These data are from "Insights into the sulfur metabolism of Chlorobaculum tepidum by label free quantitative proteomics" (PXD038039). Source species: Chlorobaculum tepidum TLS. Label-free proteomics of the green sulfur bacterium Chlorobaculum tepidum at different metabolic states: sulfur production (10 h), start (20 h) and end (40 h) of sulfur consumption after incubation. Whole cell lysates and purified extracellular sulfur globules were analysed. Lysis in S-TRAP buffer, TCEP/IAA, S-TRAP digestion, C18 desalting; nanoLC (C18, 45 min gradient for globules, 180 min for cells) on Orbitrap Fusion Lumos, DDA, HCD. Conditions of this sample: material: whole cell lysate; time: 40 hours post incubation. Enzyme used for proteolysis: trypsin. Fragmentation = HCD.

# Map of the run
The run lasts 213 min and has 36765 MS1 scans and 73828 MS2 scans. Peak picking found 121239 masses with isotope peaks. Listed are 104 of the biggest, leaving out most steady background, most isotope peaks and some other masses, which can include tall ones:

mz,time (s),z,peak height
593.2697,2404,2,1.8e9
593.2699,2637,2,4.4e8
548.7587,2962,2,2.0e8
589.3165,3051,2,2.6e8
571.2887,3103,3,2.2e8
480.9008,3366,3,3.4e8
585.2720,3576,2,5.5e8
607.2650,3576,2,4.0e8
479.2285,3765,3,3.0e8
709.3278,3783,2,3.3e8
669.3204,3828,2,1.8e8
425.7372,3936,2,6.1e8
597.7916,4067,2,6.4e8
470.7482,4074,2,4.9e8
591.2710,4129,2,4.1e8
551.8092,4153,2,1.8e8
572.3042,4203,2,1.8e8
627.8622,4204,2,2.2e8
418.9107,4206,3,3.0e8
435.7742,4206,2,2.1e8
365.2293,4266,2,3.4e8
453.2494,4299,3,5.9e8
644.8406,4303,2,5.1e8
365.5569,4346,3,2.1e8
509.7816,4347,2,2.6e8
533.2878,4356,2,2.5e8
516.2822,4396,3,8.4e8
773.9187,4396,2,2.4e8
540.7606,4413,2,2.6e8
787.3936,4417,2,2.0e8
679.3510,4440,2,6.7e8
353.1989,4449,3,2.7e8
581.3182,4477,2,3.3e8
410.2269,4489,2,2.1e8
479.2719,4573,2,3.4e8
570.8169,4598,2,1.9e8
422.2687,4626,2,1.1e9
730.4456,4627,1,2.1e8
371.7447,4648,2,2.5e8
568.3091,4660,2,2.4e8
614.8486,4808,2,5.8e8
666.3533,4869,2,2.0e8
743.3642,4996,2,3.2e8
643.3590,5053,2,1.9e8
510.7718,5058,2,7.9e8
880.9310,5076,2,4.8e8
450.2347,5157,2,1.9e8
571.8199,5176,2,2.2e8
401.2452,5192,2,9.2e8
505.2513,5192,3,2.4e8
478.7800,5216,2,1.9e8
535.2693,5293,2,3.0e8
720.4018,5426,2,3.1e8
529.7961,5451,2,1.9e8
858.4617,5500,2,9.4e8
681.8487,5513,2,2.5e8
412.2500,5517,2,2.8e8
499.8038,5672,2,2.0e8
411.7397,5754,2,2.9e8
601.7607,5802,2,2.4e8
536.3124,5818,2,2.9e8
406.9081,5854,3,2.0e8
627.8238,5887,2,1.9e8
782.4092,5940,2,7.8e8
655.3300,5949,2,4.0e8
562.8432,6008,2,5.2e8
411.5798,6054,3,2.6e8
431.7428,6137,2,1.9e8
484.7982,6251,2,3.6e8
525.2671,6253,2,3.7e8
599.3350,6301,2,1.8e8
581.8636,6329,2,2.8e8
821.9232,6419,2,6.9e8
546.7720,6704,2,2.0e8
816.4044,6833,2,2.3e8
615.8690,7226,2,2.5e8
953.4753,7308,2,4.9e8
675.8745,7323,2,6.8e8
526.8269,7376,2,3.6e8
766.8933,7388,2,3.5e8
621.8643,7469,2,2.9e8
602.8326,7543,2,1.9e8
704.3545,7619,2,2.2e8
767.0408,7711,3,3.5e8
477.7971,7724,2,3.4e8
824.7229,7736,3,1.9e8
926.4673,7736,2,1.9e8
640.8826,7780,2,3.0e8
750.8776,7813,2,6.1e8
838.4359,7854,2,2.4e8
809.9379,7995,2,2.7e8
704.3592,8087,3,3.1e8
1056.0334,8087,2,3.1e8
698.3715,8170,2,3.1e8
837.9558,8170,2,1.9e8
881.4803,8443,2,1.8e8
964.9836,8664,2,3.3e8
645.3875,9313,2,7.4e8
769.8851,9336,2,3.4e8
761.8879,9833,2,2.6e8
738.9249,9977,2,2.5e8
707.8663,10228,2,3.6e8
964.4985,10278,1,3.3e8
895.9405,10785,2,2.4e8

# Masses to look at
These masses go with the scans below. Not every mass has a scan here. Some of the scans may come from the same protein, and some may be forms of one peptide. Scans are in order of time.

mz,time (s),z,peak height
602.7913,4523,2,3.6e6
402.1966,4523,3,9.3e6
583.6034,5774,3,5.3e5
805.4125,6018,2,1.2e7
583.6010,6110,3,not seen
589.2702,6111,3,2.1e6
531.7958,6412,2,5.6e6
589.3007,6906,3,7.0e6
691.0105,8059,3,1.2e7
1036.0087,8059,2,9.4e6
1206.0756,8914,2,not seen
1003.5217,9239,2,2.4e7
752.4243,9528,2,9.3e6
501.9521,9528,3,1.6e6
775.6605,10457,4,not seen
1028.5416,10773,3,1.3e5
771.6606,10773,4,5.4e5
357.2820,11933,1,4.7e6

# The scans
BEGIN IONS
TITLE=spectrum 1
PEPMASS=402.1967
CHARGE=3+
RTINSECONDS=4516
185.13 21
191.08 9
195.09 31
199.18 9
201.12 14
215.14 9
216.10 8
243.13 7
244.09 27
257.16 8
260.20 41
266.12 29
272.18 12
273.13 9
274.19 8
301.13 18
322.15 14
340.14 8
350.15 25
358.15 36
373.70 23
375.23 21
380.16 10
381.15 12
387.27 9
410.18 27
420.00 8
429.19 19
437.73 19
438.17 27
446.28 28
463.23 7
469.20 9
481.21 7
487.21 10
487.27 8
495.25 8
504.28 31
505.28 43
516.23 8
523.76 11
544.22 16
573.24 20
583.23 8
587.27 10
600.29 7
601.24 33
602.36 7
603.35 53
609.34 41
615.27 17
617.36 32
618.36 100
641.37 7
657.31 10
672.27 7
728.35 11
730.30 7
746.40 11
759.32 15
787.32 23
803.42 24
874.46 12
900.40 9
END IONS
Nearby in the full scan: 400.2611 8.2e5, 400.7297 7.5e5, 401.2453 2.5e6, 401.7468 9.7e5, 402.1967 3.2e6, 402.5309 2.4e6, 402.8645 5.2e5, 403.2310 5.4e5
Proposed peptides:
#1 SAGDAGHYWLK	99%
Assignments: 609.34: y4; 260.20: y2; 358.15: int(GHY); 266.12: int(AGH); 446.28: y3; 244.09: int(AGD); 803.42: y6; 373.70: y5 2+; 437.73: y7 2+; 429.19: int(AGHY); 381.15: int(DAGH); 874.46: y7; 746.40: y5; 523.76: y9 2+; 487.21: int(HYW); 495.25: y8 2+; 216.10: b3; 600.29: int(HYWL); 463.23: int(YWL)

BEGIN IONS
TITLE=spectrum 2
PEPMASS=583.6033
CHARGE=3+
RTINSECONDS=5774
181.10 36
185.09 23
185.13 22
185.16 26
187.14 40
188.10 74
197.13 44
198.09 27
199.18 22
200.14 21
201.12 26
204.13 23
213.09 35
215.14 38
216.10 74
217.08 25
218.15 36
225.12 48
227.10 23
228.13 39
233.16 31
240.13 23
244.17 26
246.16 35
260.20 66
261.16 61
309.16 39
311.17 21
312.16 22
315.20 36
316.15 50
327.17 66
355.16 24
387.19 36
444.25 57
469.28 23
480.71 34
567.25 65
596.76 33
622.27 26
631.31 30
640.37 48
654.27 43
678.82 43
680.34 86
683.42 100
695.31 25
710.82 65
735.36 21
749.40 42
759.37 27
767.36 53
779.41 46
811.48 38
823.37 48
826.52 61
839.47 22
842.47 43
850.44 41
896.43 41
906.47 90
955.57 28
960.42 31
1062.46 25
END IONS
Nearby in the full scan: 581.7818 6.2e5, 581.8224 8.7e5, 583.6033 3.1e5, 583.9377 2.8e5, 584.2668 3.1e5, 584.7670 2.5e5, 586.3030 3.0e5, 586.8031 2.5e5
Proposed peptides:
#1 NTLLDMTHQAM[Oxidation]SEGGK	99%
Assignments: 188.10: a2; 216.10: b2; 710.82: y13 2+; 261.16: y3; 767.36: y14 2+; 823.37: y8; 678.82: y13-CH4SO 2+; 654.27: y12 2+; 896.43: y9-CH4SO; 480.71: y9 2+; 596.76: y11 2+; 960.42: y9; 631.31: y7-CH4SO; 759.37: y8-CH4SO; 198.09: b2-H2O; 622.27: y12-CH4SO 2+; 695.31: y7; 204.13: y2; 312.16: b3-NH3; 735.36: y14-CH4SO 2+; 311.17: b3-H2O

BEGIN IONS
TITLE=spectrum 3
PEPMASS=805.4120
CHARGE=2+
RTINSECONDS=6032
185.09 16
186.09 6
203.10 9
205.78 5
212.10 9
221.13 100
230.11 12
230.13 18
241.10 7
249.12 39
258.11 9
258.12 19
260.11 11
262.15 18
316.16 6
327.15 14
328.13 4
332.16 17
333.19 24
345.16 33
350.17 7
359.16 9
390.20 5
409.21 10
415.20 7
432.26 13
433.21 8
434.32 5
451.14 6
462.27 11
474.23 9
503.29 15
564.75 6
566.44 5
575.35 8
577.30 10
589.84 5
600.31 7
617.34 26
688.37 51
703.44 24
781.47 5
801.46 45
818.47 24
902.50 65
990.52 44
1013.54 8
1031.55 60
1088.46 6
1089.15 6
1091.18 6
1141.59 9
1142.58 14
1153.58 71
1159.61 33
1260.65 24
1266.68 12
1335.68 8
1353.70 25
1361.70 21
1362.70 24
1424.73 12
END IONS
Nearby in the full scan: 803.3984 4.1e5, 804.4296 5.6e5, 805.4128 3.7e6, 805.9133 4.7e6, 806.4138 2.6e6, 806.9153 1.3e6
Proposed peptides:
#1 TFTTQETLANAVSAR	99%
Assignments: 221.13: a2; 902.50: y9; 1031.55: y10; 688.37: y7; 801.46: y8; 249.12: b2; 1159.61: y11; 617.34: y6; 1362.70: y13 isotope; 1260.65: y12; 333.19: y3; 1361.70: y13; 332.16: b3-H2O; 185.09: int(TT-H2O); 503.29: y5; 1142.58: y11-NH3; 432.26: y4; 230.11: int(TQ); 1141.59: y11-H2O; 258.11: int(QE); 359.16: int(TQE); 203.10: int(TT); 212.10: int(TQ-H2O); 433.21: b4-H2O; 1013.54: y10-H2O; 350.17: b3; 600.31: y6-NH3; 186.09: int(AN); 316.16: y3-NH3

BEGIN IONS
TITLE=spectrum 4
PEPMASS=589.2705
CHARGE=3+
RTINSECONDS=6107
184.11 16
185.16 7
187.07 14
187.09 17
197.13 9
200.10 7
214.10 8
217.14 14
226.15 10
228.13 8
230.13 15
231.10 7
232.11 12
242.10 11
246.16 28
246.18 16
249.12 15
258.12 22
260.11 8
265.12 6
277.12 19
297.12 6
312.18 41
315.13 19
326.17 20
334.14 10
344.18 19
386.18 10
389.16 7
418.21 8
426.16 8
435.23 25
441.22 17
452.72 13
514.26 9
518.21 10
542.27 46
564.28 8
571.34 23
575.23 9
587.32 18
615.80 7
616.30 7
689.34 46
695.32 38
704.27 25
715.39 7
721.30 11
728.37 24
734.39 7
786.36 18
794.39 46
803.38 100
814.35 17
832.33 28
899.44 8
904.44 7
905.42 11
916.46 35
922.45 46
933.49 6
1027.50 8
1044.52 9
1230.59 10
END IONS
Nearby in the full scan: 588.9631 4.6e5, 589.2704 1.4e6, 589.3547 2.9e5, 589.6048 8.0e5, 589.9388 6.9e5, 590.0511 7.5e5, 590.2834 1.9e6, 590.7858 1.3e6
Proposed peptides:
#1 QMFEGEQINFTEHR	99%
Assignments: 803.38: y6; 689.34: y5; 542.27: y4; 312.18: y2; 916.46: y7; 832.33: b7-H2O; 704.27: b6-H2O; 277.12: int(FE); 315.13: int(GEQ); 786.36: y6-NH3; 441.22: y3; 249.12: int(FT); 187.07: int(EG); 232.11: a2; 242.10: b2-H2O; 518.21: b4-H2O; 334.14: int(FEG); 1230.59: y10; 514.26: y8-NH3 2+; 575.23: b5-H2O; 1044.52: y8; 260.11: b2; 228.13: int(IN); 1027.50: y8-NH3; 899.44: y7-NH3; 389.16: b3-H2O; 231.10: int(TE); 616.30: y10 2+ isotope; 615.80: y10 2+; 297.12: int(GEQ-H2O)

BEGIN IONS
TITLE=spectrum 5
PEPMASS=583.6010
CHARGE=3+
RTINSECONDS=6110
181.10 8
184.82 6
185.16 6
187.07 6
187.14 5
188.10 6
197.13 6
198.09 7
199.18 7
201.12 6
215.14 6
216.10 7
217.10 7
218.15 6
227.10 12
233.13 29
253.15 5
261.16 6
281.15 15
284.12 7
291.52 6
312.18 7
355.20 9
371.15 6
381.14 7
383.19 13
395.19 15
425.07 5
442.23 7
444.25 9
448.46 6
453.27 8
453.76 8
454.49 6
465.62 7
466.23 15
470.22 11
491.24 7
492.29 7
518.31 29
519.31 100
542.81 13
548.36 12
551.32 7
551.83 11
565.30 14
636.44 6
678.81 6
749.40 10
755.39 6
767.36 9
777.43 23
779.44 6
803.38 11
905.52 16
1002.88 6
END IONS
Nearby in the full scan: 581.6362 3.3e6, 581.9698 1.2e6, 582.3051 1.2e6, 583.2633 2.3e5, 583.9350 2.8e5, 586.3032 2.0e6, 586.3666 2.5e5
Proposed peptides:
#1 NTLLDMTHQAM[Oxidation]SEGGK	35%
#2 NTLLDM[Oxidation]THQAMSEGGK	25%
#3 none of these	40%
Assignments, taking the likeliest candidate: 767.36: y14 2+; 198.09: b2-H2O; 216.10: b2; 261.16: y3; 188.10: a2

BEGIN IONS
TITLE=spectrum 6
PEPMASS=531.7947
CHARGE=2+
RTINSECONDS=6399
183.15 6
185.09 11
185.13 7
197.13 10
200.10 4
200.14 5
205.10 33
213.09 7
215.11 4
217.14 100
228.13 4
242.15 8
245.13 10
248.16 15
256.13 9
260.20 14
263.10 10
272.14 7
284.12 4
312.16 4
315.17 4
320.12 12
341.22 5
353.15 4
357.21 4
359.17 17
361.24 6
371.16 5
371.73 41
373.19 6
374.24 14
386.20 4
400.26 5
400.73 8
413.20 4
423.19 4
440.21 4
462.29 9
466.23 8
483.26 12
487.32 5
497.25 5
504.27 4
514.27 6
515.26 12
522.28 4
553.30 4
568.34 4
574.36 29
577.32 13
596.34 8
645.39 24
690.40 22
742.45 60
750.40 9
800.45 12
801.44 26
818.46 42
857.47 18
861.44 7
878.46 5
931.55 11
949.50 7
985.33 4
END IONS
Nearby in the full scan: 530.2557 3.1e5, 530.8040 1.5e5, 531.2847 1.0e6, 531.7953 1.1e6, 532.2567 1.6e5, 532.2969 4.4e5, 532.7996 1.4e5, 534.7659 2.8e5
Proposed peptides:
#1 MIQLDTLTK	99%
Assignments: 217.14: a2; 818.46: y7; 801.44: y7-NH3; 690.40: y6; 248.16: y2; 577.32: y5; 800.45: y7-H2O; 931.55: y8; 245.13: b2; 462.29: y4; 400.73: y7-H2O 2+; 361.24: y3; 373.19: b3
Probably mixed in: GFDPASLNIK, 2+, precursor 531.29. Ions: 205.10: b2; 260.20: y2; 320.12: b3; 374.24: y3; 487.32: y4; 574.36: y5; 645.39: y6; 742.45: y7; 857.47: y8

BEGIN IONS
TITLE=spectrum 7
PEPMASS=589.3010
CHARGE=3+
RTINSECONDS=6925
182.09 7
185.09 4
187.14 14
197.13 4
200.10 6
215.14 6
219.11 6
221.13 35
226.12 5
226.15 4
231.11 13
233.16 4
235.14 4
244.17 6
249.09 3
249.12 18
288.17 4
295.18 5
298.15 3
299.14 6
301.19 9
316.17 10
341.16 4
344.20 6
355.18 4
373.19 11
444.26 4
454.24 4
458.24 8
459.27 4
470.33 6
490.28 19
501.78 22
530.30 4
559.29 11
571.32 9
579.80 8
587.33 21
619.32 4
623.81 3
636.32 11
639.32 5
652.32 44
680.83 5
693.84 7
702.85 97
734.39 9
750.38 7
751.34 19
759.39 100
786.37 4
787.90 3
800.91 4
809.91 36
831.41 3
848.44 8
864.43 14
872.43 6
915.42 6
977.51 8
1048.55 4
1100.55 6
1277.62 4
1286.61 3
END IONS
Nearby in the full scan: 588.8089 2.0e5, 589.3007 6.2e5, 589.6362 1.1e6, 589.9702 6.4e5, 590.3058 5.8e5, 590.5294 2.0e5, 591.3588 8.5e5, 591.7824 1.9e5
Proposed peptides: no reliable match

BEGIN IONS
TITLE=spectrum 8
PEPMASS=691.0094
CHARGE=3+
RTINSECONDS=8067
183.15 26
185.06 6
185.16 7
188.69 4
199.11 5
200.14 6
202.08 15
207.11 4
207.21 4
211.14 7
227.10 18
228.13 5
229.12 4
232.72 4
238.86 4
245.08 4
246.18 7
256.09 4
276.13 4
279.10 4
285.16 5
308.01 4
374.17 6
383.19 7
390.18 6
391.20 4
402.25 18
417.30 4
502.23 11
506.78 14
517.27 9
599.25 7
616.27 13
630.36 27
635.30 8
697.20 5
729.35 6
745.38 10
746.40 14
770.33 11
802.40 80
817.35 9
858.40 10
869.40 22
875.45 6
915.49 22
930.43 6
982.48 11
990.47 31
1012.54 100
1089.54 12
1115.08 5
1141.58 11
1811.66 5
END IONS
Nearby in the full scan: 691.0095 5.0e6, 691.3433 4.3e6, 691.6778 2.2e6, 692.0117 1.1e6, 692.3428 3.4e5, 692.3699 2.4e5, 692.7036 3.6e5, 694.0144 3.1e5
Proposed peptides:
#1 SNPEFQNLEPIGDLDQVR	99%
Assignments: 1012.54: y9; 802.40: y7; 630.36: y5; 183.15: int(PI-CO); 915.49: y8; 402.25: y3; 227.10: int(PE); 202.08: b2; 506.78: y9 2+; 616.27: int(PEFQN); 1141.58: y10; 502.23: int(PEFQ); 745.38: y6; 817.35: b7; 517.27: y4; 383.19: int(PIGD); 211.14: int(PI); 185.06: b2-NH3; 729.35: int(PEFQNL); 390.18: int(FQN); 930.43: b8; 374.17: int(PEF); 200.14: int(NL-CO); 199.11: int(PE-CO); 228.13: int(NL); 276.13: int(FQ); 229.12: int(DL)
Probably mixed in: SFKDYEVLVDESNLGEVK, 3+, precursor 691.01. Ions: 246.18: y2; 746.40: y7; 770.33: b6; 869.40: b7; 875.45: y8; 982.48: b8; 990.47: y9; 1089.54: y10

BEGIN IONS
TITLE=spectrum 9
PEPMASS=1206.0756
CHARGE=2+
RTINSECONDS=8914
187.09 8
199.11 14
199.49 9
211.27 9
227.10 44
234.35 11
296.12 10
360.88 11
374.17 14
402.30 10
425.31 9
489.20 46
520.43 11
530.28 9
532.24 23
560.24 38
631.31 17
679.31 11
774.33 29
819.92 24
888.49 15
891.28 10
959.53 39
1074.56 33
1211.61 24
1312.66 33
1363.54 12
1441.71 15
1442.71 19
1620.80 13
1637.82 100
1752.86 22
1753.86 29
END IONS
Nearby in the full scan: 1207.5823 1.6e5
Proposed peptides:
#1 PEFDAVDPVETHDASTNALINR	99%
Assignments: 1637.82: y15; 489.20: b4; 227.10: b2; 959.53: y9; 560.24: b5; 1074.56: y10; 1312.66: y12; 1753.86: y16 isotope; 774.33: b7; 1211.61: y11; 532.24: a5; 1752.86: y16; 1442.71: y13 isotope; 1441.71: y13; 888.49: y8; 374.17: b3; 199.11: a2; 1620.80: y15-NH3; 679.31: int(PVETHD)

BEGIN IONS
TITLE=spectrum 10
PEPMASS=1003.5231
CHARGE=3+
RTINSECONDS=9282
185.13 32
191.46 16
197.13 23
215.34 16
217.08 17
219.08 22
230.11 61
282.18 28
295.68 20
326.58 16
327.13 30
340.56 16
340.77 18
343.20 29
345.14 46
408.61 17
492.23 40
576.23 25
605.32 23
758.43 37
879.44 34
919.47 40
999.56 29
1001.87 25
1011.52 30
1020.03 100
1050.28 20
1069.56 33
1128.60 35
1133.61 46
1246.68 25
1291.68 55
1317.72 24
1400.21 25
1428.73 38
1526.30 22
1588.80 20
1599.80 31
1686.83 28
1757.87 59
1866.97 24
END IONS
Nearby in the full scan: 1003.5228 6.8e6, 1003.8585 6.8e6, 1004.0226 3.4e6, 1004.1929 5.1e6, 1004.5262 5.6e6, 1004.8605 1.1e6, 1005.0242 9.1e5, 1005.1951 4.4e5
Proposed peptides:
#1 LATQDTQLVPAIASGNHYELQGWQIVR	90%
Assignments: 1020.03: y18 2+; 230.11: int(TQ); 1757.87: y15; 1291.68: y10; 345.14: int(TQD); 1428.73: y11; 758.43: y6; 1128.60: y9; 879.44: y15 2+; 1069.56: y19 2+; 185.13: b2; 1599.80: y13; 327.13: int(TQD-H2O); 1011.52: y18-NH3 2+; 343.20: int(TQL); 1686.83: y14; 282.18: int(PAI); 197.13: int(VP); 217.08: int(DT)
Probably mixed in: AM[Oxidation]LEDIAILTGGTVISEEK, 2+, precursor 1003.52. Ions: 219.08: b2; 492.23: y4; 576.23: b5; 605.32: y5; 919.47: y9; 1133.61: y11; 1246.68: y12; 1317.72: y13

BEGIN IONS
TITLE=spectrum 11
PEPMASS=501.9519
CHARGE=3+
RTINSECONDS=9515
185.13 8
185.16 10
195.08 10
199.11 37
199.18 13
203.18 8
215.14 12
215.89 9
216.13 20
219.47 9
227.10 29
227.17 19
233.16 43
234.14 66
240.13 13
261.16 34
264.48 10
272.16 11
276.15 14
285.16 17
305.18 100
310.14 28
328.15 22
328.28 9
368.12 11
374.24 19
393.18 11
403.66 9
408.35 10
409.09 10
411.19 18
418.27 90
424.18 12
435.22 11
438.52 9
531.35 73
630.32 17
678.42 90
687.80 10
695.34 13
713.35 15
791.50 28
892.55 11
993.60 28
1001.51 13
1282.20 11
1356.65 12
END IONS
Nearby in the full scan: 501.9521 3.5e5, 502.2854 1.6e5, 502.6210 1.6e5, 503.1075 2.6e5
Proposed peptides:
#1 GLNPETTLFIIASK	99%
Assignments: 305.18: y3; 418.27: y4; 678.42: y6; 531.35: y5; 234.14: y2; 233.16: int(LF-CO); 199.11: int(PE-CO); 261.16: int(LF); 227.10: int(PE); 791.50: y7; 993.60: y9; 310.14: int(PET-H2O); 328.15: int(PET); 216.13: y2-H2O; 227.17: int(II); 374.24: int(LFI); 285.16: b3; 713.35: b7; 199.18: int(II-CO); 695.34: b7-H2O; 215.14: int(TL); 892.55: y8; 272.16: int(IAS); 185.13: int(IA)

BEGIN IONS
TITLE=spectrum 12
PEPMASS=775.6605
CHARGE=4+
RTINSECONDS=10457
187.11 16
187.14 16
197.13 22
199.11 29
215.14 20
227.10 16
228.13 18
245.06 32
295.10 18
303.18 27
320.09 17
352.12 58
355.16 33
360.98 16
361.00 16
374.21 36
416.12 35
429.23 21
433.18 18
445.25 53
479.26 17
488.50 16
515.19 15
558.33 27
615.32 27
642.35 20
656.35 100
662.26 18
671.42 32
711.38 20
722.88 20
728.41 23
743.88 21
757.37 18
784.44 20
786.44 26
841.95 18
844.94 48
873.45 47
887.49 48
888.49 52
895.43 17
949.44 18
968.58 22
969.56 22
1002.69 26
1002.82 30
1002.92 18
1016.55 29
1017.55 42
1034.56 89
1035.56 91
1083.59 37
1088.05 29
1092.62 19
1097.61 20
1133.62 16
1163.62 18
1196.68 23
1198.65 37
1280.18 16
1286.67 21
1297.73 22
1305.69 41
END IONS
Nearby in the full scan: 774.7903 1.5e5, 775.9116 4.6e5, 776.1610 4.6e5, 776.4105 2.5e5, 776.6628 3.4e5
Proposed peptides:
#1 ITDVVNIGIGGSDLGPFM[Oxidation]VTEALKPFAHGK	99%
Assignments: 656.35: y6; 844.94: y15 2+; 873.45: y16 2+; 1198.65: y11; 1088.05: y21 2+; 968.58: y9; 197.13: b2-H2O; 1297.73: y12; 1286.67: y25 2+; 429.23: b4; 784.44: y7; 215.14: b2; 722.88: y13 2+; 642.35: b6; 1097.61: y10; 228.13: int(GIG); 187.11: y5 3+; 187.14: a2

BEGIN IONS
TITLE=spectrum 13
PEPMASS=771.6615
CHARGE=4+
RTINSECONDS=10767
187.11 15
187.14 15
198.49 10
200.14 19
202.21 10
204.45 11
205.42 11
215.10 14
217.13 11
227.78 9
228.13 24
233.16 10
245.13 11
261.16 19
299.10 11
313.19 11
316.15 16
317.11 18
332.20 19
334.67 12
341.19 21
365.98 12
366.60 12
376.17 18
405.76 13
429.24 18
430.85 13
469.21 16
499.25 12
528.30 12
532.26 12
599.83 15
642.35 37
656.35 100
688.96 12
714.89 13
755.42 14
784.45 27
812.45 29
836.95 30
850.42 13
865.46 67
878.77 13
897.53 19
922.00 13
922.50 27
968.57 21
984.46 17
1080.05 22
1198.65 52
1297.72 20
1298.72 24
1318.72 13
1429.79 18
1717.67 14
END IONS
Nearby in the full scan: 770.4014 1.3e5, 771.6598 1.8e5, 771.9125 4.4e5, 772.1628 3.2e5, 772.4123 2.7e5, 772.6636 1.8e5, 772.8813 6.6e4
Against scan 12, the neutral mass is about 16.00 Da lighter. Shared peaks include that scan's b4, b6, y5 3+, y6, y7, y9, y11 and y12. Moved by the same mass, divided by the ion's charge: that scan's y13 2+ to 714.89, y15 2+ to 836.95, y16 2+ to 865.46, y21 2+ to 1080.05.
Proposed peptides:
#1 ITDVVNIGIGGSDLGPFMVTEALKPFAHGK	99%
Assignments: 656.35: y6; 865.46: y16 2+; 1198.65: y11; 642.35: b6; 836.95: y15 2+; 812.45: b8; 922.50: y17 2+ isotope; 784.45: y7; 228.13: int(NI); 1298.72: y12 isotope; 1080.05: y21 2+; 968.57: y9; 341.19: y3; 1297.72: y12; 200.14: int(NI-CO); 897.53: y8; 317.11: int(GGSD); 376.17: int(PFM); 429.24: b4; 316.15: int(TDV); 599.83: y11 2+; 187.14: a2; 187.11: y5 3+; 215.10: int(DV); 755.42: b7; 922.00: y17 2+; 714.89: y13 2+; 528.30: b5; 313.19: int(VVN); 245.13: int(PF); 217.13: int(PF-CO)

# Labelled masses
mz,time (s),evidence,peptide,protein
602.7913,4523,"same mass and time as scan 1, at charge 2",SAGDAGHYWLK,"PTS system, IIA component (Q8KEQ6)"
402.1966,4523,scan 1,SAGDAGHYWLK,"PTS system, IIA component (Q8KEQ6)"
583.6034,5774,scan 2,NTLLDMTHQAM[Oxidation]SEGGK,"PTS system, IIA component (Q8KEQ6)"
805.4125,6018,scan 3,TFTTQETLANAVSAR,pgi
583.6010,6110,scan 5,NTLLDMTHQAM[Oxidation]SEGGK (only a guess),"PTS system, IIA component (Q8KEQ6), if the peptide is right"
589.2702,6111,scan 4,QMFEGEQINFTEHR,pgi
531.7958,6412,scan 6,MIQLDTLTK,"PTS system, IIA component (Q8KEQ6)"
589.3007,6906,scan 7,no label,-
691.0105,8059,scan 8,SNPEFQNLEPIGDLDQVR,"PTS system, IIA component (Q8KEQ6)"
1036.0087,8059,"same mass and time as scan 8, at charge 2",SNPEFQNLEPIGDLDQVR,"PTS system, IIA component (Q8KEQ6)"
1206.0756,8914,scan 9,PEFDAVDPVETHDASTNALINR,pgi
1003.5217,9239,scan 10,LATQDTQLVPAIASGNHYELQGWQIVR,"PTS system, IIA component (Q8KEQ6)"
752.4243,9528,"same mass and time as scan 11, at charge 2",GLNPETTLFIIASK,pgi
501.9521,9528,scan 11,GLNPETTLFIIASK,pgi
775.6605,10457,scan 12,ITDVVNIGIGGSDLGPFM[Oxidation]VTEALKPFAHGK,pgi
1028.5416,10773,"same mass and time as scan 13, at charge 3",ITDVVNIGIGGSDLGPFMVTEALKPFAHGK,pgi
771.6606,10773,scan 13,ITDVVNIGIGGSDLGPFMVTEALKPFAHGK,pgi
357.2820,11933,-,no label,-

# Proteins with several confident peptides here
- Scans 1, 2, 6, 8 and 10: 5 peptides of PTS system, IIA component (CT0629, Q8KEQ6). These scans cover residues 127-160, 166-185 and 214-240 of its 271 residues. Scan 5 may belong here too.
- Scans 3, 4, 9, 11, 12 and 13: 5 peptides of Glucose-6-phosphate isomerase (pgi, Q8KDQ7). These scans cover residues 77-90, 143-172, 192-220 and 519-540 of its 559 residues.